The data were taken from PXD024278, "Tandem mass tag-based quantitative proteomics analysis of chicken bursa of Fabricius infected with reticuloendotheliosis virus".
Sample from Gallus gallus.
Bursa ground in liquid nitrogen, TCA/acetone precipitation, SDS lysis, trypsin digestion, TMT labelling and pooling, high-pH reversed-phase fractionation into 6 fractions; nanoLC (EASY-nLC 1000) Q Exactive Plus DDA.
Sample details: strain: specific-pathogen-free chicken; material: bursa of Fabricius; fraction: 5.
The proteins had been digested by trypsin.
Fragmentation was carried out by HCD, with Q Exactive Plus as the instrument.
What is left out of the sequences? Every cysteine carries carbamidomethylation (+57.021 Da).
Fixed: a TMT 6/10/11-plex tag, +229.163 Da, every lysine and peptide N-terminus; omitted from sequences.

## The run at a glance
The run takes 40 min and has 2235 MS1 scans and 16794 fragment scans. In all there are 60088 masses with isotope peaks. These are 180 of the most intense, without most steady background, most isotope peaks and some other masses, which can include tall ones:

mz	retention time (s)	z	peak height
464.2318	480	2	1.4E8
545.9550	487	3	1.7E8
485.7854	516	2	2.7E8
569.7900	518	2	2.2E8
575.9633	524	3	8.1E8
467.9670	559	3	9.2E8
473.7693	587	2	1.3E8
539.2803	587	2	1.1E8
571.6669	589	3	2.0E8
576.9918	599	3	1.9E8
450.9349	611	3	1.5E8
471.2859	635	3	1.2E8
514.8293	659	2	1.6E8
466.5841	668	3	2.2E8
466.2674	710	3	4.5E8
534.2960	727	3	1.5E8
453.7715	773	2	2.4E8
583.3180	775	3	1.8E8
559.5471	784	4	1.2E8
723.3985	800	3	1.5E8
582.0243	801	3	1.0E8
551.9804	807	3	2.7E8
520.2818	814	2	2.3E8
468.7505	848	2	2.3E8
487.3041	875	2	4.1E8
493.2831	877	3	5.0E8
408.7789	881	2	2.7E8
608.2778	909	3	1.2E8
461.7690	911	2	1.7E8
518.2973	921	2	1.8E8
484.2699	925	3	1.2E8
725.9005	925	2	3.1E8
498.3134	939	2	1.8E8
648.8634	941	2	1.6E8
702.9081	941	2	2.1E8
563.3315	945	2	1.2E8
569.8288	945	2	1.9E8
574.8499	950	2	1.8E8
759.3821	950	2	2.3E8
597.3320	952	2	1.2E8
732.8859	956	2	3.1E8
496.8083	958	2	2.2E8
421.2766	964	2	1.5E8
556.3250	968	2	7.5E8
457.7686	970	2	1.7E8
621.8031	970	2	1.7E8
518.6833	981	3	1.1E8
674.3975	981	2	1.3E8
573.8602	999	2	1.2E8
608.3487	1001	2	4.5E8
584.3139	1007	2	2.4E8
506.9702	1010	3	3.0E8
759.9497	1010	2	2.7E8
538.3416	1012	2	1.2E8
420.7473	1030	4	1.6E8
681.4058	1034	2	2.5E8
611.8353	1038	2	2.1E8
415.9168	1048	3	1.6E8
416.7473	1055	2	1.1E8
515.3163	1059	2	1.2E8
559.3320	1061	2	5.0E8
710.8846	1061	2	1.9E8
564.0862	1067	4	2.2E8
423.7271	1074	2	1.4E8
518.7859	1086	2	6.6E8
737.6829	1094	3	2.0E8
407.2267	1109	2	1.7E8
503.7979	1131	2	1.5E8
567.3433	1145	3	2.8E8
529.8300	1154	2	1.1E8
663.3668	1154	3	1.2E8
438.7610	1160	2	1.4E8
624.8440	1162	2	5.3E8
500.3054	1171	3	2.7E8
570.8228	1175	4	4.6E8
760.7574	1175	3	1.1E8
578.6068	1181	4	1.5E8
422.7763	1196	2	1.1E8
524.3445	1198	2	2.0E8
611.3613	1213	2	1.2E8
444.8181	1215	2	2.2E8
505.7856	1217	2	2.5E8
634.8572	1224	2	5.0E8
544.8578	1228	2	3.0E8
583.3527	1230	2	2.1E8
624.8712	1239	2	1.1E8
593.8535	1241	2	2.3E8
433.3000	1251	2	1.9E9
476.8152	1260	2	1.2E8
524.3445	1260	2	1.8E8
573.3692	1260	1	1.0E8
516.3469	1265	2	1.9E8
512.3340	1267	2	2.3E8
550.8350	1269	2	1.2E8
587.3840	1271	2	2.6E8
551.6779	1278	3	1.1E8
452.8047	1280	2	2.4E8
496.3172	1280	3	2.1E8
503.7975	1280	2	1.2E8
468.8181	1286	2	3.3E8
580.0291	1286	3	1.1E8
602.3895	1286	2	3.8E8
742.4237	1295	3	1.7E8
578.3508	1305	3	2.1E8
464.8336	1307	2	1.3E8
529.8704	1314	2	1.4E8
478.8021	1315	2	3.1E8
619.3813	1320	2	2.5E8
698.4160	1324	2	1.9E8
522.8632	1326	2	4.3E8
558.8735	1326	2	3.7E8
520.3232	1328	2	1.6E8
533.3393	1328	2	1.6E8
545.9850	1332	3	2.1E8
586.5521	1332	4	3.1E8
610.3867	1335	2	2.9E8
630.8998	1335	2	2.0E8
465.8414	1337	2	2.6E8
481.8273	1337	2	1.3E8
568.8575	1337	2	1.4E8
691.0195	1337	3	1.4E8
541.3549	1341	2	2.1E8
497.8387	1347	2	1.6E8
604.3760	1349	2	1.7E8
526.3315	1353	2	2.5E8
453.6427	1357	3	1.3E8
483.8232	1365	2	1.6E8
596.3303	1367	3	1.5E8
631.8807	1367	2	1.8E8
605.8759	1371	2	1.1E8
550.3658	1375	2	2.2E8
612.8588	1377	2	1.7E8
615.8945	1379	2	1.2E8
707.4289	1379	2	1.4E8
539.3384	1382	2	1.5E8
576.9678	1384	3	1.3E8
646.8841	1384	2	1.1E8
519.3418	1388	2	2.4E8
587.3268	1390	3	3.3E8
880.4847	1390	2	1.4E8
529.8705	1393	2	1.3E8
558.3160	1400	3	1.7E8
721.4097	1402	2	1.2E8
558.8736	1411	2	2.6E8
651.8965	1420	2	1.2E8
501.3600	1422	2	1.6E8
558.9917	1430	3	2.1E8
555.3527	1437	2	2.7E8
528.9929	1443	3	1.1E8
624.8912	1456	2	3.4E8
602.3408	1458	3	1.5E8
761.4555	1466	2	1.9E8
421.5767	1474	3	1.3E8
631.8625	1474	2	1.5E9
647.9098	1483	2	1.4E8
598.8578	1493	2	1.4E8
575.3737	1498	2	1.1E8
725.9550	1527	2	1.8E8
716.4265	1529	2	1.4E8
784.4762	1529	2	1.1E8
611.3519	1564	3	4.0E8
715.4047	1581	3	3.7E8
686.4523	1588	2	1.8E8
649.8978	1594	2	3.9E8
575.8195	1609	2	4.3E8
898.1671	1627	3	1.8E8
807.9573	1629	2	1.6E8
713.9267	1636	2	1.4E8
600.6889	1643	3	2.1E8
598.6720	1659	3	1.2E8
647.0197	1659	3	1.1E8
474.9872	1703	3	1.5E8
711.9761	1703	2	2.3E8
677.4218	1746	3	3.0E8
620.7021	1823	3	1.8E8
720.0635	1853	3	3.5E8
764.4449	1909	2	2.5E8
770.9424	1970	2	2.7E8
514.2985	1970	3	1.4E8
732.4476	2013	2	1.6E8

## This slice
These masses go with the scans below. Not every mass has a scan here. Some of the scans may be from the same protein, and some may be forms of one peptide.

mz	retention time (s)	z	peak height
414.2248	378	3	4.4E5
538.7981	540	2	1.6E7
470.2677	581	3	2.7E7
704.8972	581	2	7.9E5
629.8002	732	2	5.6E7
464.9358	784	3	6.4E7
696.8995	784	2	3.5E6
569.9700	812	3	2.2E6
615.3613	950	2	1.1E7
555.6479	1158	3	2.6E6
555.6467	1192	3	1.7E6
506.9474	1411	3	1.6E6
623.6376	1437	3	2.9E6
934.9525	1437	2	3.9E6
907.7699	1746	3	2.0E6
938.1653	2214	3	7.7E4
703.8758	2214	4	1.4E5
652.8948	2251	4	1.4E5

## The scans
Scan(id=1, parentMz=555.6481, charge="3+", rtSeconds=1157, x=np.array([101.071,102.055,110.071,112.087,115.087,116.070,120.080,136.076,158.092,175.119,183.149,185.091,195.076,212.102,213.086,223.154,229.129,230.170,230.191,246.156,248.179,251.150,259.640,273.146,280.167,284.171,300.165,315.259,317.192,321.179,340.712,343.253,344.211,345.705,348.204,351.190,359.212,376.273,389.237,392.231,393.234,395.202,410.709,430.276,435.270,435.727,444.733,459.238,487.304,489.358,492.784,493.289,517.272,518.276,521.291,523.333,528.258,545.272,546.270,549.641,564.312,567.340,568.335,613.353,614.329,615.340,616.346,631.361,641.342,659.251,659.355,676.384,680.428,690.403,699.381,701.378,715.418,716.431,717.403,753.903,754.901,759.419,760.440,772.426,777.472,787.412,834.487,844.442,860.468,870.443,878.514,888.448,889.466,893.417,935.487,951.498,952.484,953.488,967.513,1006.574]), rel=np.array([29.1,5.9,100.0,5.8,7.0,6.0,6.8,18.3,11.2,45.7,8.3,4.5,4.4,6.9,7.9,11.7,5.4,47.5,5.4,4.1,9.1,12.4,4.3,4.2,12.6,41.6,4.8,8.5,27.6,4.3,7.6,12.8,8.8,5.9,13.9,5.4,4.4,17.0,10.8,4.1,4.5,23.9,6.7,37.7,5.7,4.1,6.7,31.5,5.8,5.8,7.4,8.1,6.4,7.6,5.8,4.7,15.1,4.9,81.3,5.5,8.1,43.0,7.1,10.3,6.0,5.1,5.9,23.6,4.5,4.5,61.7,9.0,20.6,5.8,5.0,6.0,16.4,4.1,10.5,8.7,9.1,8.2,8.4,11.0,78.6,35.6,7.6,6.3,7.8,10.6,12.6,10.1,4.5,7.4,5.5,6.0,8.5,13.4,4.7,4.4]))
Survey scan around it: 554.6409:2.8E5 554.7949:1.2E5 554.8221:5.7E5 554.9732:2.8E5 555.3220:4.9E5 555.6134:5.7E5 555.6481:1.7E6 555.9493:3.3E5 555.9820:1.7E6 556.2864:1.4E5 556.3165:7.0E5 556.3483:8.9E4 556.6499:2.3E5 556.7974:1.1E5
Best hit: NN[Deamidated]SLQTPLHIAAR (90%) / N[Deamidated]NSLQTPLHIAAR (10%)
These differ only in where the modification sits.
Annotation for the leading candidate: y1+ (175.119), y2+ (246.156), y3+ (317.192), y4+ (430.276), y5+ (567.340), y5++ (284.171), y6++ (340.712), y7+ (777.472), y7++ (389.237), y8+ (878.514), y9+ (1006.574), b1+ (344.211), b2+ (459.238), b3+ (546.270), b4+ (659.355), b5+ (787.412), y1-NH3+ (158.092), y2-NH3+ (229.129), y3-NH3+ (300.165), y7-NH3+ (760.440), b3-H2O+ (528.258), b4-H2O+ (641.342), b6-H2O+ (870.443), b11-H2O++ (701.378), a3+ (518.276), a4+ (631.361), a5+ (759.419), prec-H2O+++ (549.641), internal-LH-CO (223.154), internal-LH (251.150), internal-PLH (348.204), internal-LHIA (435.270), immonium Q (101.071), immonium H (110.071), immonium R-NH3 (112.087), cleaved tag (230.170)

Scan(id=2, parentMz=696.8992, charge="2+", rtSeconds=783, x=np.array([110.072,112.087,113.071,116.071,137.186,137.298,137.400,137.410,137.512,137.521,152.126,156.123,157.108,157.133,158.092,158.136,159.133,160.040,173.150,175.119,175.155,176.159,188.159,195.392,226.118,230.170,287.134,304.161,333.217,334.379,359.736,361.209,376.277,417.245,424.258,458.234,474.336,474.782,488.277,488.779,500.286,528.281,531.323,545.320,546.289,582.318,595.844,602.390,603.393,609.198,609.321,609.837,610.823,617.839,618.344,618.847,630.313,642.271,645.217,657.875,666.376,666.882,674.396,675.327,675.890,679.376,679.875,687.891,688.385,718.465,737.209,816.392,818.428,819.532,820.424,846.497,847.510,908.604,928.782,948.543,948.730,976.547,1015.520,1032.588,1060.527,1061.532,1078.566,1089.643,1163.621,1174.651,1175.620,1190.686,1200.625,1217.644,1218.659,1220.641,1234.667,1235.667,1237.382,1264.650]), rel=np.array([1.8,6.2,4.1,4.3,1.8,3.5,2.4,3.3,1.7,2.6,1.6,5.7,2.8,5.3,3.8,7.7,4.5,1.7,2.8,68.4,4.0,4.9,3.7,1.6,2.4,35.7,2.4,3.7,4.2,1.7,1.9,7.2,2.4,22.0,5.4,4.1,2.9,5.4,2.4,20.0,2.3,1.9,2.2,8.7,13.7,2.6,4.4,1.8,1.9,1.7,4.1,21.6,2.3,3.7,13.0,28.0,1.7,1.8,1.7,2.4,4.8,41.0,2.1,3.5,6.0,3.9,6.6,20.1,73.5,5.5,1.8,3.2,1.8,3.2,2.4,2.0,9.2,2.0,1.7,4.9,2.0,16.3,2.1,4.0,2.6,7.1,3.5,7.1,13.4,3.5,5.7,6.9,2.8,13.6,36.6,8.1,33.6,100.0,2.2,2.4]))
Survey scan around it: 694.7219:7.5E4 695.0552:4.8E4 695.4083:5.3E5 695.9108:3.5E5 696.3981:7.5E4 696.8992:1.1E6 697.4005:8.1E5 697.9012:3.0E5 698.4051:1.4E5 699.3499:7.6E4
Best hit: MKEEIER (99%)
Annotation: y1+ (175.119), y2+ (304.161), y3+ (417.245), y4+ (546.289), y5+ (675.327), y6+ (1032.588), b1+ (361.209), b2+ (718.465), b3+ (847.510), b4+ (976.547), b4++ (488.779), b5+ (1089.643), b5++ (545.320), b6+ (1218.659), b6++ (609.837), y1-H2O+ (157.108), y1-NH3+ (158.092), y2-NH3+ (287.134), y4-H2O+ (528.281), a1+ (333.217), a6+ (1190.686), prec-H2O++ (687.891), prec-NH3++ (688.385), immonium R-NH3 (112.087), cleaved tag (230.170)

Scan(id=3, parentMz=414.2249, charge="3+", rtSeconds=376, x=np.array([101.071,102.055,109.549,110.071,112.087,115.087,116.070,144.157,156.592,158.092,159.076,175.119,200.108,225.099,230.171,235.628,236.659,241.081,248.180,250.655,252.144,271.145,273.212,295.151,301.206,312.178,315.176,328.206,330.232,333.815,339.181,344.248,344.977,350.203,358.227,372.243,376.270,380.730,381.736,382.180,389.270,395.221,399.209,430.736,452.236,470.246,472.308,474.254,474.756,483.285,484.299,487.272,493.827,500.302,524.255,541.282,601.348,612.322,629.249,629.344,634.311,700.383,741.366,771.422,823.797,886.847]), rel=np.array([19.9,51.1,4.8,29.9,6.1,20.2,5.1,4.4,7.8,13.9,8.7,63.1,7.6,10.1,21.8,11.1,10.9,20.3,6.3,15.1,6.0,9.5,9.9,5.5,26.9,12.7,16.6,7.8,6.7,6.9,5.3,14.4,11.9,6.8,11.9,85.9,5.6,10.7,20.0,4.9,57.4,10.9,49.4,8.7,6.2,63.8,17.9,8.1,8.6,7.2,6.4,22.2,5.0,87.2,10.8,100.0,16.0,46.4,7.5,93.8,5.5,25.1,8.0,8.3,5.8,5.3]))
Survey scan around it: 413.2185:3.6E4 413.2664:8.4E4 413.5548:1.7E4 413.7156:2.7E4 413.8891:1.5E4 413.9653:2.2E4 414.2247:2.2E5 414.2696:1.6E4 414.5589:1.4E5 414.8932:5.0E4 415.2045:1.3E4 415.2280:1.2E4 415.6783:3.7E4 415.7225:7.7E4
Best hit: AAQEAAASHR (99%)
Annotation: y1+ (175.119), y2+ (312.178), y2++ (156.592), y3+ (399.209), y3++ (200.108), y4+ (470.246), y4++ (235.628), y5+ (541.282), y5++ (271.145), y6+ (612.322), y7+ (741.366), b1+ (301.206), b2+ (372.243), b3+ (500.302), b4+ (629.344), b5+ (700.383), b6+ (771.422), y1-NH3+ (158.092), y2-NH3+ (295.151), y3-NH3+ (382.180), y4-H2O+ (452.236), y5-NH3+ (524.255), a1+ (273.212), a2+ (344.248), a3+ (472.308), a4+ (601.348), internal-AS (159.076), internal-SH (225.099), immonium Q (101.071), immonium E (102.055), immonium H (110.071), immonium R-NH3 (112.087), cleaved tag (230.171)

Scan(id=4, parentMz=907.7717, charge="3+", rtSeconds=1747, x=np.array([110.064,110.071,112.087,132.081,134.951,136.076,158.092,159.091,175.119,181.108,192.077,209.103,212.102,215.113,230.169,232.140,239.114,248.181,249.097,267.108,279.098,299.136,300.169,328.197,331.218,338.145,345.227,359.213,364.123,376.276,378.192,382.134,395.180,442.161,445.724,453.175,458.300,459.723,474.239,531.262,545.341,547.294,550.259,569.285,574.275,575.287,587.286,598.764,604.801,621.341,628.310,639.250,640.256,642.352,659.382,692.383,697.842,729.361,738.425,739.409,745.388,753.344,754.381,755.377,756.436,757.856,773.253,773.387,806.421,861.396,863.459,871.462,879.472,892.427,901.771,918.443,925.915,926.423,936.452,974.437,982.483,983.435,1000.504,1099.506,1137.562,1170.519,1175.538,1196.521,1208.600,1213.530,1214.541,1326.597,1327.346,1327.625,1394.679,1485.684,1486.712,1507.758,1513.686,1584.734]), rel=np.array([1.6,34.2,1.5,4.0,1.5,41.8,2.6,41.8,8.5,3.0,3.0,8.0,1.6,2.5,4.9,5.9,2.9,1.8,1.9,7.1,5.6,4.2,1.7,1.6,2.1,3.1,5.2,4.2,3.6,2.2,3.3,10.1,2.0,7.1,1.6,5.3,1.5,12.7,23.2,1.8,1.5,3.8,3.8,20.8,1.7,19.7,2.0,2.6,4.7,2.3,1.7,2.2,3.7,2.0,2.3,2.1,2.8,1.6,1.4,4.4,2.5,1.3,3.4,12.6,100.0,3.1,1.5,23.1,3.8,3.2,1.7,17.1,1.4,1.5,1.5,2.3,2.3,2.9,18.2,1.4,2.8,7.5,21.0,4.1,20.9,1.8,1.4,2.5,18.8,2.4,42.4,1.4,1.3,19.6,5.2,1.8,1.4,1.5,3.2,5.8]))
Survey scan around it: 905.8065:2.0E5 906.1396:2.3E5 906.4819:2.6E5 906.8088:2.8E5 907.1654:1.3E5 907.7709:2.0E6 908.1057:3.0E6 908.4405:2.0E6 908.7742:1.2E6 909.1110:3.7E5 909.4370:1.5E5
Best hit: EDTPTYYDLWAHEDPNSILGR (99%)
Annotation: y1+ (175.119), y2+ (232.140), y3+ (345.227), y5+ (545.341), y6+ (659.382), y7+ (756.436), y8+ (871.462), y9+ (1000.504), y10+ (1137.562), y10++ (569.285), y11+ (1208.600), y11++ (604.801), y12+ (1394.679), y12++ (697.842), y13+ (1507.758), y13++ (754.381), b1+ (359.213), b2+ (474.239), b3+ (575.287), b5+ (773.387), b6+ (936.452), b7+ (1099.506), b8+ (1214.541), b9+ (1327.625), b10+ (1513.686), b11+ (1584.734), b12++ (861.396), b13++ (925.915), b14++ (983.435), y1-NH3+ (158.092), y2-NH3+ (215.113), y3-NH3+ (328.197), y6-NH3+ (642.352), y7-H2O+ (738.425), y7-NH3+ (739.409), y9-H2O+ (982.483), y13-H2O++ (745.388), b5-H2O+ (755.377), b6-H2O+ (918.443), b8-H2O+ (1196.521), b14-H2O++ (974.437), a1+ (331.218), a3+ (547.294), prec-H2O+++ (901.771), internal-AH-CO (181.108), internal-AH (209.103), internal-PN (212.102), internal-HE-CO (239.114), internal-HE-H2O (249.097), internal-HE (267.108), internal-YD (279.098), internal-PNS (299.136), internal-LW (300.169), internal-AHE (338.145), internal-HED-H2O (364.123), internal-HED (382.134), internal-WAH (395.180), internal-YYD (442.161), internal-AHED (453.175), internal-PTYYD (640.256), internal-PTYYDL (753.344), immonium H (110.071), immonium R-NH3 (112.087), immonium Y (136.076), immonium W (159.091), cleaved tag (230.169), b13++ iso1 (926.423)

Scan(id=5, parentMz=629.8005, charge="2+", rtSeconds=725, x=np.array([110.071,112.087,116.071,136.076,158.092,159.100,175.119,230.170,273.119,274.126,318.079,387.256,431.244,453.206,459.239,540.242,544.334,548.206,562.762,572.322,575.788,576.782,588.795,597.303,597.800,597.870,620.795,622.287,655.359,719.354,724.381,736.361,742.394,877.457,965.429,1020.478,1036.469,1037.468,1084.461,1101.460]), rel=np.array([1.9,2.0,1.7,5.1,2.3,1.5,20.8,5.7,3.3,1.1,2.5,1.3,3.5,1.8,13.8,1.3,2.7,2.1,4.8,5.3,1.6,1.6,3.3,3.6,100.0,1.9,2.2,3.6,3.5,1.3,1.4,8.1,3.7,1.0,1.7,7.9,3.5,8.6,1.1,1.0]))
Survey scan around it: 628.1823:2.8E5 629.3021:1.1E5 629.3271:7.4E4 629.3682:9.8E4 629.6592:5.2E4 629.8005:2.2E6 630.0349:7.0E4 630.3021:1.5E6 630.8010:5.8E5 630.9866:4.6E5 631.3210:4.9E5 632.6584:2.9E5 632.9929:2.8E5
Best hit: GGDLM[Oxidation]SYDR (99%)
Annotation: y1+ (175.119), y3+ (453.206), y4+ (540.242), b3+ (459.239), b4+ (572.322), b5+ (719.354), b8+ (1084.461), y1-NH3+ (158.092), y2-NH3+ (273.119), y6-CH4SO+ (736.361), b5-CH4SO+ (655.359), b6-CH4SO+ (742.394), b8-CH4SO+ (1020.478), a3+ (431.244), prec-CH4SO++ (597.800), prec-H2O++ (620.795), immonium R-NH3 (112.087), immonium Y (136.076), cleaved tag (230.170)

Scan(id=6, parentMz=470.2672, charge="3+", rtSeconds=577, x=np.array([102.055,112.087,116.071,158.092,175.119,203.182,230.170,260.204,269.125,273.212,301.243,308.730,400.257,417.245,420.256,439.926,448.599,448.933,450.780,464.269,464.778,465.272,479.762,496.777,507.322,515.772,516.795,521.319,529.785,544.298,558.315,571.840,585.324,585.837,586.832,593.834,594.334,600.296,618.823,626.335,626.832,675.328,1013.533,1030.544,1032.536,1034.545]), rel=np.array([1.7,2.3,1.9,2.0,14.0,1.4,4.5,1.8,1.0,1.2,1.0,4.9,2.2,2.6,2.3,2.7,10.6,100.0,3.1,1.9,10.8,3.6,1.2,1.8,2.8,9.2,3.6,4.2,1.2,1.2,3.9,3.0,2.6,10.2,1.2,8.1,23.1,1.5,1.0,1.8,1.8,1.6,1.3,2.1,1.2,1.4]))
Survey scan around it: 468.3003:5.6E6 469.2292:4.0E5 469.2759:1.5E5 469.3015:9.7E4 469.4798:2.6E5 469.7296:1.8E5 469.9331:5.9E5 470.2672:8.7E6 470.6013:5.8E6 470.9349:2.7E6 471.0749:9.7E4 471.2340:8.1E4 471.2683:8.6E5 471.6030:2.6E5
Compared with scan 2, this peptide measures about 16.00 Da heavier. Recurring here: that scan's y1+, y3+ and y5+. Shifted by that mass, divided by the ion's charge: scan 2's b4++ to 496.777.
Best hit: M[Oxidation]KEEIER (90%)
Annotation: y1+ (175.119), y3+ (417.245), y5+ (675.328), y6++ (516.795), b4++ (496.777), y1-NH3+ (158.092), prec-CH4SO+++ (448.933), immonium E (102.055), immonium R-NH3 (112.087), cleaved tag (230.170)

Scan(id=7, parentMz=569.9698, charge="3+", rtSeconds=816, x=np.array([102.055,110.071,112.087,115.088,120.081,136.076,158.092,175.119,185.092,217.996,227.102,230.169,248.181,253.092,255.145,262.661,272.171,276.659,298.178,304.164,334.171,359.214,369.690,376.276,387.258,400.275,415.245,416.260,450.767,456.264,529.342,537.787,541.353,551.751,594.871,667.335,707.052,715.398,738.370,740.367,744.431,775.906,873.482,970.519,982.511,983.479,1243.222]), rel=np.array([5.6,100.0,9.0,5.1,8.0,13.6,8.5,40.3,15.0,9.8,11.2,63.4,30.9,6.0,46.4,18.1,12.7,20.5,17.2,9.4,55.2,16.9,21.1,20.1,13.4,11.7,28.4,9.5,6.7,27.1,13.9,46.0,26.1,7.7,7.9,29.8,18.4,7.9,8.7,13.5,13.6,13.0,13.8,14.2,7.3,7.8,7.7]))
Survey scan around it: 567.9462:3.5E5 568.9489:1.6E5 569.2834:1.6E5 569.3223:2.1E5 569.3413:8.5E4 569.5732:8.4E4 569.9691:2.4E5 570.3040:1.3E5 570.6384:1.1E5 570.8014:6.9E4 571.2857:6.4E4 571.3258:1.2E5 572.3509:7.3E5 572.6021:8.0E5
Best hit: GGAHDAPENTLAAVR (99%)
Annotation: y1+ (175.119), y4+ (416.260), y5+ (529.342), y7+ (744.431), y8+ (873.482), y9+ (970.519), b3+ (415.245), b4++ (276.659), b5+ (667.335), b5++ (334.171), b6+ (738.370), b6++ (369.690), y1-NH3+ (158.092), a3+ (387.258), internal-PE (227.102), internal-HD (253.092), immonium E (102.055), immonium H (110.071), immonium R-NH3 (112.087), cleaved tag (230.169)

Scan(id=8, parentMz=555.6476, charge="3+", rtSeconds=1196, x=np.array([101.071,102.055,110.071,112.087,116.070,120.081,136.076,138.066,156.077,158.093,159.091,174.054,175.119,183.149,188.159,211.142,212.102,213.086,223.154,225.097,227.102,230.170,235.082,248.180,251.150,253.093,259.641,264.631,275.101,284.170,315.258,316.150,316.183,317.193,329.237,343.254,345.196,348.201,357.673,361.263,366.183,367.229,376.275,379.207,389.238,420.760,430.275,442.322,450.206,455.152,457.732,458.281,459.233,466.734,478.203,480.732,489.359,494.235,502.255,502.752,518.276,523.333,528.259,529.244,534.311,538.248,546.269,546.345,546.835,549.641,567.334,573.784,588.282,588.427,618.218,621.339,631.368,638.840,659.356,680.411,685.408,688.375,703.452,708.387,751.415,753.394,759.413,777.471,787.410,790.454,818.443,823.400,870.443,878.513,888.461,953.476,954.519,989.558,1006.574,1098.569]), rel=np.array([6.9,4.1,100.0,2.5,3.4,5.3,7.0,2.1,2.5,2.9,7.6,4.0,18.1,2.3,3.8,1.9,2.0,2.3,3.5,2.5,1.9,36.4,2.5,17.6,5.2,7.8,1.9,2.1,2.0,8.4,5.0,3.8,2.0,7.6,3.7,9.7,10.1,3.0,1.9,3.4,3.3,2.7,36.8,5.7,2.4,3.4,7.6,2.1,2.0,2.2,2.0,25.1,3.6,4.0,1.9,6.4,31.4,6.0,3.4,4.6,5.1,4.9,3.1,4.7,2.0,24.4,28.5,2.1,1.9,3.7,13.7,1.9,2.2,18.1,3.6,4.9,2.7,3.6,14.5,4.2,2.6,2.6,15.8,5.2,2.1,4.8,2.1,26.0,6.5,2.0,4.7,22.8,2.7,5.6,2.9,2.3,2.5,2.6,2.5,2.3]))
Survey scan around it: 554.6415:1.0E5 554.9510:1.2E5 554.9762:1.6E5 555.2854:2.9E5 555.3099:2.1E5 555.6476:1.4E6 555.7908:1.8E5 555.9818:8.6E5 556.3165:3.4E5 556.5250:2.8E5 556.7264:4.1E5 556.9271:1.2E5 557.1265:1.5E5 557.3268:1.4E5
Same precursor as scan 1. A modification may sit on another residue here, which would move the fragments between the two sites. The peaks in common include scan 1's y3+, y4+, y5+, y5++, y7+, y7++, y8+ and y9+.
Best hit: N[Deamidated]NSLQTPLHIAAR (95%)
Annotation: y1+ (175.119), y3+ (317.193), y4+ (430.275), y5+ (567.334), y5++ (284.170), y6+ (680.411), y7+ (777.471), y7++ (389.238), y8+ (878.513), y9+ (1006.574), b1+ (345.196), b2+ (459.233), b3+ (546.269), b4+ (659.356), b5+ (787.410), b6+ (888.461), y1-NH3+ (158.093), y9-NH3+ (989.558), b3-H2O+ (528.259), b3-NH3+ (529.244), b6-H2O+ (870.443), a3+ (518.276), a5+ (759.413), prec-H2O+++ (549.641), internal-PLH (348.201), immonium Q (101.071), immonium H (110.071), immonium R-NH3 (112.087), cleaved tag (230.170)

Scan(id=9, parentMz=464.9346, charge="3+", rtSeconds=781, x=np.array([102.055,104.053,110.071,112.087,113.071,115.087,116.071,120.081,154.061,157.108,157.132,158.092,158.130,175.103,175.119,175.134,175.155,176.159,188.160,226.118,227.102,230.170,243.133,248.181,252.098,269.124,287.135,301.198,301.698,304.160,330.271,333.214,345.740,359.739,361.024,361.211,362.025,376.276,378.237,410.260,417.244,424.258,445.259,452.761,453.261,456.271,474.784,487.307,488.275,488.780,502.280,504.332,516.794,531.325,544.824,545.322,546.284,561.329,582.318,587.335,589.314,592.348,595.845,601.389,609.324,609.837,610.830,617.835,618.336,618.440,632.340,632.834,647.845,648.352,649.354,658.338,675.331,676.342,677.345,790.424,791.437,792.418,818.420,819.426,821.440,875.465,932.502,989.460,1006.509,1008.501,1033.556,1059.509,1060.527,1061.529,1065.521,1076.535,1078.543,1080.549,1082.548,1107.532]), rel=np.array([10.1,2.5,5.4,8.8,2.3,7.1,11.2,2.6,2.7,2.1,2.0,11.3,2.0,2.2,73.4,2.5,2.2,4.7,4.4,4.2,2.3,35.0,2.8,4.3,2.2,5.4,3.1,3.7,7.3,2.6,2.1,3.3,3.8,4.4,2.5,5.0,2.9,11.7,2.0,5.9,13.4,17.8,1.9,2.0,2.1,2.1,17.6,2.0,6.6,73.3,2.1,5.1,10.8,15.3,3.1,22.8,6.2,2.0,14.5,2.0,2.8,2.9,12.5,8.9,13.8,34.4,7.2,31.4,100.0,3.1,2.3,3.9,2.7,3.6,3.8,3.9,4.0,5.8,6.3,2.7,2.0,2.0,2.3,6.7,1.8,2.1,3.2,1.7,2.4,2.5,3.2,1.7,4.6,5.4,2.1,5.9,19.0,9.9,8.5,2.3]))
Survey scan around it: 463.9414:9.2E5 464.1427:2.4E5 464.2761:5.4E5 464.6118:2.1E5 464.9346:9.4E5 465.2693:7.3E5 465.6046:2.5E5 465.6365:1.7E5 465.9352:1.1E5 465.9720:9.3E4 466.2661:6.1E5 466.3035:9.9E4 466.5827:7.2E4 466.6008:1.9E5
Same neutral mass as scan 2, at another charge and at about the same time. Shared peaks include that scan's b4++, b5++, b6++, y1+, y2+, y3+, y4+ and y5+.
Best hit: MKEEIER (99%)
Annotation: y1+ (175.119), y2+ (304.160), y3+ (417.244), y4+ (546.284), y5+ (675.331), y6++ (516.794), b1+ (361.211), b2++ (359.739), b3++ (424.258), b4++ (488.780), b5++ (545.322), b6++ (609.837), y1-H2O+ (157.108), y1-NH3+ (158.092), y2-NH3+ (287.135), a1+ (333.214), immonium E (102.055), immonium M (104.053), immonium R-NH3 (112.087), cleaved tag (230.170)
Probably co-isolated: SQGSSIPQK (3+, m/z 463.94): y1+ (376.276), b2+ (445.259), b3+ (502.280), y2+ (504.332), b4+ (589.314), y3+ (601.389), b5+ (676.342)

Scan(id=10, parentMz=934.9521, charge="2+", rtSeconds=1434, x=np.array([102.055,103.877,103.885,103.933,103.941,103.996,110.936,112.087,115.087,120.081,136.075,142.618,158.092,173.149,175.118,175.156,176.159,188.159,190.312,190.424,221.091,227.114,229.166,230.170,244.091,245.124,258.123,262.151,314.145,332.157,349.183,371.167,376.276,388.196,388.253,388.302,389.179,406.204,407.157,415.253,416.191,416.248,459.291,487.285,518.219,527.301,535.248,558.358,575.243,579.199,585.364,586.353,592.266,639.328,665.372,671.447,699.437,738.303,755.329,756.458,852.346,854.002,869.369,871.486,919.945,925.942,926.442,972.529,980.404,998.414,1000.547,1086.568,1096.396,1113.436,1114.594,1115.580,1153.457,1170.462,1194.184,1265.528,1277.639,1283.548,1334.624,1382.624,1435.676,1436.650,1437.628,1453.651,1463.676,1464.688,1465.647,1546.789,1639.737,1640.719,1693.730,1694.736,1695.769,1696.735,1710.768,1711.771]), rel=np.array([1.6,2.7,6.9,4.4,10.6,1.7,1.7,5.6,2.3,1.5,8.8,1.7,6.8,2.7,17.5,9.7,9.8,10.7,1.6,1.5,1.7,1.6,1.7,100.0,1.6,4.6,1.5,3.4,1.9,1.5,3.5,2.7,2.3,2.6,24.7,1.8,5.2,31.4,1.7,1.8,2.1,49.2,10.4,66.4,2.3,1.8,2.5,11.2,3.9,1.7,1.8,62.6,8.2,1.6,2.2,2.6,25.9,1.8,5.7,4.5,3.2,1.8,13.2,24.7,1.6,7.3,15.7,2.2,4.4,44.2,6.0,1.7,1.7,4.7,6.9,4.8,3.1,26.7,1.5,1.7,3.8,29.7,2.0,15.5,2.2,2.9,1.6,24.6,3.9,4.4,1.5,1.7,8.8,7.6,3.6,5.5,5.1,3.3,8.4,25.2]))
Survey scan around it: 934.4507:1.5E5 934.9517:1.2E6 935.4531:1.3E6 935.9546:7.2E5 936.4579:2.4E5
Best hit: WAVIGDENYGEGSSR (99%)
Annotation: y1+ (175.118), y2+ (262.151), y3+ (349.183), y4+ (406.204), y5+ (535.248), y6+ (592.266), y7+ (755.329), y8+ (869.369), y9+ (998.414), y10+ (1113.436), y11+ (1170.462), y12+ (1283.548), y13+ (1382.624), y14+ (1453.651), b1+ (416.248), b2+ (487.285), b3+ (586.353), b4+ (699.437), b5+ (756.458), b6+ (871.486), b9+ (1277.639), y1-NH3+ (158.092), y2-NH3+ (245.124), y3-NH3+ (332.157), y4-H2O+ (388.196), y4-NH3+ (389.179), y5-NH3+ (518.219), y6-NH3+ (575.243), y7-NH3+ (738.303), y8-NH3+ (852.346), y9-H2O+ (980.404), y12-H2O+ (1265.528), a1+ (388.253), a2+ (459.291), a3+ (558.358), a4+ (671.447), prec-H2O++ (925.942), prec-NH3++ (926.442), internal-YG (221.091), internal-EN (244.091), internal-ENY (407.157), immonium E (102.055), immonium R-NH3 (112.087), immonium Y (136.075), cleaved tag (230.170)

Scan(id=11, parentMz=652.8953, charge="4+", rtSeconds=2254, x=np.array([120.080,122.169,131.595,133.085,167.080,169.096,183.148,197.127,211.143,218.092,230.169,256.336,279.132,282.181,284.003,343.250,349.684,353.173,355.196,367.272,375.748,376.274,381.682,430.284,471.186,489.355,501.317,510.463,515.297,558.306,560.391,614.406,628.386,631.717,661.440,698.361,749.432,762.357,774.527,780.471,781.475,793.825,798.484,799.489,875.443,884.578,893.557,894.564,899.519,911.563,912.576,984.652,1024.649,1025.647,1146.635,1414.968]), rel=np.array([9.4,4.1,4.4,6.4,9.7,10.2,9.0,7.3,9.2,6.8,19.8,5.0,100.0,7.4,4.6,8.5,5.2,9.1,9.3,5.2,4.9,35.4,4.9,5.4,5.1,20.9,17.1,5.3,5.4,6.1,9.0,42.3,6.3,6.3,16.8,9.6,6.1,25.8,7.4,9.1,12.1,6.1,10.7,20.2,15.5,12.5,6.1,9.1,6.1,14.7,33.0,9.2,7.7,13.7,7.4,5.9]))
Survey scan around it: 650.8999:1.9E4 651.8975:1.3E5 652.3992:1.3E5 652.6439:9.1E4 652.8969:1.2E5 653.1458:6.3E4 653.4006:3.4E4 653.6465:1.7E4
Best hit: AQEM[Oxidation]GLPVGTPAILPIITALK at M+1 (90%)
Annotation: y1+ (376.274), y2+ (489.355), y3+ (560.391), y4+ (661.440), y5+ (774.527), y7+ (984.652), b3+ (558.306), b5+ (762.357), b6+ (875.443), b5-CH4SO+ (698.361), internal-PAI (282.181), internal-PVGT (355.196), cleaved tag (230.169)

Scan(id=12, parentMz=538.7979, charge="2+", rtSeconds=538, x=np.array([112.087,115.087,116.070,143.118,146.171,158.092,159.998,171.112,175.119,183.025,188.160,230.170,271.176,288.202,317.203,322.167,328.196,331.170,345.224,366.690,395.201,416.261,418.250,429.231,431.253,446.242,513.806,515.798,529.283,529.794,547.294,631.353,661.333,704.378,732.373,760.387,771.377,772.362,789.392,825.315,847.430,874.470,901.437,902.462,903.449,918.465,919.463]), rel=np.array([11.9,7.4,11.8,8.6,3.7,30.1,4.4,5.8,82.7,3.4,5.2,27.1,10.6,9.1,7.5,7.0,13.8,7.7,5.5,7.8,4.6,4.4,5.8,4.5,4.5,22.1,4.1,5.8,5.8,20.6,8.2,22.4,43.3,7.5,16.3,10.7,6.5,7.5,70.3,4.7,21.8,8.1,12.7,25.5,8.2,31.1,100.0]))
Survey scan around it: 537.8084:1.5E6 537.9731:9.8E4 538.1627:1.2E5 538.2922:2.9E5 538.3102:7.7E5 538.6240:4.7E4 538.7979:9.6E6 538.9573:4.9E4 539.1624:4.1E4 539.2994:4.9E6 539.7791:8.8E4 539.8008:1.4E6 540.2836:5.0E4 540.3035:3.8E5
Best hit: SETNAGLR (99%)
Annotation: y1+ (175.119), y2+ (288.202), y3+ (345.224), y4+ (416.261), y6+ (631.353), y7+ (760.387), b1+ (317.203), b2+ (446.242), b3+ (547.294), b4+ (661.333), b5+ (732.373), b6+ (789.392), y1-NH3+ (158.092), y2-NH3+ (271.176), y3-NH3+ (328.196), b3-H2O+ (529.283), b6-H2O+ (771.377), b6-NH3+ (772.362), a2+ (418.250), a5+ (704.378), prec-H2O++ (529.794), internal-GL-CO (143.118), internal-GL (171.112), immonium R-NH3 (112.087), cleaved tag (230.170)

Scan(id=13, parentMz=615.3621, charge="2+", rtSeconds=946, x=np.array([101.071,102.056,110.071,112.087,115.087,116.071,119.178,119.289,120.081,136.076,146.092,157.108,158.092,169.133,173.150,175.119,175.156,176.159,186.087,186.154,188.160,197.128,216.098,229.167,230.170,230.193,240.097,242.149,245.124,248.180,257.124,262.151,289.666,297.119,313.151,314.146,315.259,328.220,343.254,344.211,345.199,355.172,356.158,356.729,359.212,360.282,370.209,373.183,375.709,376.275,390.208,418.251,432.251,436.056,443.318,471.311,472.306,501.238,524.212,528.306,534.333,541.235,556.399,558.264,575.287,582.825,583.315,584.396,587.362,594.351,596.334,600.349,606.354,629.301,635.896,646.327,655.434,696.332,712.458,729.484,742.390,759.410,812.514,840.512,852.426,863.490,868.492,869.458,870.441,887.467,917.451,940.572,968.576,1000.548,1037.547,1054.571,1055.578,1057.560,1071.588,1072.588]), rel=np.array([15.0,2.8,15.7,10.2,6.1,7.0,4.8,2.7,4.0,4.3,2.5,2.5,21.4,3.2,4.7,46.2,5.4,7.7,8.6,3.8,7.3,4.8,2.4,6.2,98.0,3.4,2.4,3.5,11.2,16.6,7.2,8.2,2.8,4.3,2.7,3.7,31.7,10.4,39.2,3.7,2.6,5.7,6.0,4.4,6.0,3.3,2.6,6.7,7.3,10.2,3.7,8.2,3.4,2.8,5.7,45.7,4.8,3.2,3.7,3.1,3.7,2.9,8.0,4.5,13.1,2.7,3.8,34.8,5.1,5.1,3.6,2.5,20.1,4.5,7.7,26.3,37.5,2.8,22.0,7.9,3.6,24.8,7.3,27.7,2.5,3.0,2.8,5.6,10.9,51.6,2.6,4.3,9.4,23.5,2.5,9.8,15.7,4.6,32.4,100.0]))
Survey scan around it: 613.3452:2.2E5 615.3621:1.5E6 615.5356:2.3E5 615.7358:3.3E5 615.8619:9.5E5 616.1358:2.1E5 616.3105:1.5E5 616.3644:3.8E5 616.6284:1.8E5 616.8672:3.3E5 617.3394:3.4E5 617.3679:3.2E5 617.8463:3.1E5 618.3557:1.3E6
Best hit: LQLAGQQSR (99%)
Annotation: y1+ (175.119), y2+ (262.151), y3+ (390.208), y5+ (575.287), y6+ (646.327), y7+ (759.410), y8+ (887.467), b1+ (343.254), b2+ (471.311), b3+ (584.396), b4+ (655.434), b5+ (712.458), b6+ (840.512), b7+ (968.576), y1-H2O+ (157.108), y1-NH3+ (158.092), y2-NH3+ (245.124), y3-NH3+ (373.183), y4-NH3+ (501.238), y5-NH3+ (558.264), y6-NH3+ (629.301), y7-NH3+ (742.390), y8-H2O+ (869.458), y8-NH3+ (870.441), a1+ (315.259), a2+ (443.318), a3+ (556.399), a6+ (812.514), a7+ (940.572), prec-H2O++ (606.354), internal-GQ (186.087), internal-QS (216.098), internal-QL (242.149), internal-QQ (257.124), internal-GQQ (314.146), internal-QLAG (370.209), immonium Q (101.071), immonium R-NH3 (112.087), cleaved tag (230.170)

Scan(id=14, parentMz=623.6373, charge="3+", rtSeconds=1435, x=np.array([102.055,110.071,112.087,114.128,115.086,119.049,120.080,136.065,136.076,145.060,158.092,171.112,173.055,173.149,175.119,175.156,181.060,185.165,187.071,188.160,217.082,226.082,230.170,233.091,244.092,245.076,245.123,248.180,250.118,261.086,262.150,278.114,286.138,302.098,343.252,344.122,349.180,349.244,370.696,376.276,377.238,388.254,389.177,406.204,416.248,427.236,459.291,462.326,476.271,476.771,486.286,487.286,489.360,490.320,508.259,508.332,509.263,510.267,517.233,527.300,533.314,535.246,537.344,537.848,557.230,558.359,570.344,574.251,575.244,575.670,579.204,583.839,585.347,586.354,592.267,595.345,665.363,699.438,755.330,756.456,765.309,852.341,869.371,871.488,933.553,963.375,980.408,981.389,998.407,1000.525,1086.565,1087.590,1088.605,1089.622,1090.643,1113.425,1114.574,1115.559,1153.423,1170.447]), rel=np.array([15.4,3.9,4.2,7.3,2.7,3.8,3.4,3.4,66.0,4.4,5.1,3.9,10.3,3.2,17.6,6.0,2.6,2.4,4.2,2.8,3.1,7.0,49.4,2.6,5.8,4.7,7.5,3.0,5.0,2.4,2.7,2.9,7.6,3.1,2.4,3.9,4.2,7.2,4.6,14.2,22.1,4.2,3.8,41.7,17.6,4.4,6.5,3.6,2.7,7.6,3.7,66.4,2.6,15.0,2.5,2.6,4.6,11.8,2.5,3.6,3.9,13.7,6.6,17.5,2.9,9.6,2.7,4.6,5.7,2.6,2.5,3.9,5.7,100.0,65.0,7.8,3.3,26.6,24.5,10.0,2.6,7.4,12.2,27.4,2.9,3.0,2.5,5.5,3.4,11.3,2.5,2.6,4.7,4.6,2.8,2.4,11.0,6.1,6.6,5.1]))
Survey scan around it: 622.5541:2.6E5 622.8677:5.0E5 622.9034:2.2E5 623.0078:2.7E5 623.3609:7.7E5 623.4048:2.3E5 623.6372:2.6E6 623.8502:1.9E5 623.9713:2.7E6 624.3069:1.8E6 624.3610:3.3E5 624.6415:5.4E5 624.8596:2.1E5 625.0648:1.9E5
Same neutral mass as scan 10, at another charge and at about the same time. The peaks in common include scan 10's y2+, y3+, y4+, y5+, y6+, y7+, y8+ and y9+.
Best hit: WAVIGDENYGEGSSR (99%)
Annotation: y1+ (175.119), y2+ (262.150), y3+ (349.180), y4+ (406.204), y5+ (535.246), y6+ (592.267), y7+ (755.330), y8+ (869.371), y9+ (998.407), y10++ (557.230), b1+ (416.248), b2+ (487.286), b3+ (586.354), b4+ (699.438), b5+ (756.456), b6+ (871.488), b7+ (1000.525), b8+ (1114.574), y1-NH3+ (158.092), y2-NH3+ (245.123), y4-NH3+ (389.177), y5-H2O+ (517.233), y6-H2O+ (574.251), y6-NH3+ (575.244), y8-NH3+ (852.341), y9-H2O+ (980.408), y9-NH3+ (981.389), a1+ (388.254), a2+ (459.291), a3+ (558.359), internal-GS (145.060), internal-AV (171.112), internal-GD (173.055), internal-GE (187.071), internal-DE-CO (217.082), internal-EN-H2O (226.082), internal-EN (244.092), internal-DE (245.076), internal-NY-CO (250.118), internal-NY (278.114), internal-IGD (286.138), internal-GDE (302.098), immonium E (102.055), immonium R-NH3 (112.087), immonium Y (136.076), cleaved tag (230.170)

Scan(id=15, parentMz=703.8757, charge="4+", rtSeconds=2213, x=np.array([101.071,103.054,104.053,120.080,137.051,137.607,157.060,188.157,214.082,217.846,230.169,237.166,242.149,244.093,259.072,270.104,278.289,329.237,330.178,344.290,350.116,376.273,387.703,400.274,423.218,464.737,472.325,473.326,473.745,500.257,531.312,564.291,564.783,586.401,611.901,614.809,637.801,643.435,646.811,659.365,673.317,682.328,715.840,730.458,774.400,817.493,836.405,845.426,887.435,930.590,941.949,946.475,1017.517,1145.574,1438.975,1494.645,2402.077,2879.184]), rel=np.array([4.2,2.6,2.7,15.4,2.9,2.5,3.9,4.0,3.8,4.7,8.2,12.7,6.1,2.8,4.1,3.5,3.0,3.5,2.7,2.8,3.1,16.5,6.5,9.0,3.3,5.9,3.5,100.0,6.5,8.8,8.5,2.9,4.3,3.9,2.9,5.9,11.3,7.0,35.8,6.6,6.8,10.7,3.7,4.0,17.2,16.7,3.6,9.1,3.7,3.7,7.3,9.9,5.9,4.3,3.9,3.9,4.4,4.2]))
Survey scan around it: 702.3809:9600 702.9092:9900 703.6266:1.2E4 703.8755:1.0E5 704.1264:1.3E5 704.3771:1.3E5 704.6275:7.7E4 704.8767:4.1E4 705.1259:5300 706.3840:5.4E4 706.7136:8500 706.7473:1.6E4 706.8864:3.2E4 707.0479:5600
Best hit: VAMQDATAQM[Oxidation]AMLQFISSGLPK (98%)
Annotation: y1+ (376.273), y2+ (473.326), y2++ (237.166), y3+ (586.401), y4+ (643.435), y5+ (730.458), y6+ (817.493), y7+ (930.590), b1+ (329.237), b2+ (400.274), b3+ (531.312), b4+ (659.365), b5+ (774.400), b6+ (845.426), b7+ (946.475), b8+ (1017.517), b9+ (1145.574), internal-LQ (242.149), internal-QD (244.093), internal-M[Oxidation]AM (350.116), immonium Q (101.071), immonium M (104.053), immonium F (120.080), cleaved tag (230.169)

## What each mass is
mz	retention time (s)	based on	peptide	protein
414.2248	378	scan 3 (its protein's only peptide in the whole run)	AAQEAAASHR	R3HCC1L (rests on one peptide)
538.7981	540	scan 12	SETNAGLR	CALD1
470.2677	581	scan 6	M[Oxidation]KEEIER	CALD1
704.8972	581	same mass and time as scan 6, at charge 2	M[Oxidation]KEEIER	CALD1
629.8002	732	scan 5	GGDLM[Oxidation]SYDR	HNRNPK
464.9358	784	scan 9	MKEEIER	CALD1
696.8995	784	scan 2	MKEEIER	CALD1
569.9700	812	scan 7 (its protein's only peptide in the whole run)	GGAHDAPENTLAAVR	GDE1 (rests on one peptide)
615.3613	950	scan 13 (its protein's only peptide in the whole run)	LQLAGQQSR	Itga5 (rests on one peptide)
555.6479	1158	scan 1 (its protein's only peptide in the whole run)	NN[Deamidated]SLQTPLHIAAR (site uncertain)	ANKRD44 (rests on one peptide)
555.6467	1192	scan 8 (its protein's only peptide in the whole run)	N[Deamidated]NSLQTPLHIAAR	ANKRD44 (rests on one peptide)
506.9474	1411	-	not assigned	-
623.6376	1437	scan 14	WAVIGDENYGEGSSR	ACO2
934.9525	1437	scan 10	WAVIGDENYGEGSSR	ACO2
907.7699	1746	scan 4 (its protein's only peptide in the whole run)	EDTPTYYDLWAHEDPNSILGR	BOP1 (rests on one peptide)
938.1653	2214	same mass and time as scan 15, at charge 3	VAMQDATAQM[Oxidation]AMLQFISSGLPK	ACO2
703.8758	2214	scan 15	VAMQDATAQM[Oxidation]AMLQFISSGLPK	ACO2
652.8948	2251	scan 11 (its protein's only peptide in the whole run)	AQEM[Oxidation]GLPVGTPAILPIITALK at M+1	ELAC2 (rests on one peptide)

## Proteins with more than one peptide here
- Scans 2, 6, 9 and 12: 2 peptides of Caldesmon 1 (CALD1, A0A8V0YSR1). These scans cover residues 563-569 and 759-766 of its 772 residues.
- Scans 10, 14 and 15: 2 peptides of Aconitate hydratase, mitochondrial (ACO2, Q8AYI3). These scans cover residues 98-119 and 659-673 of its 785 residues.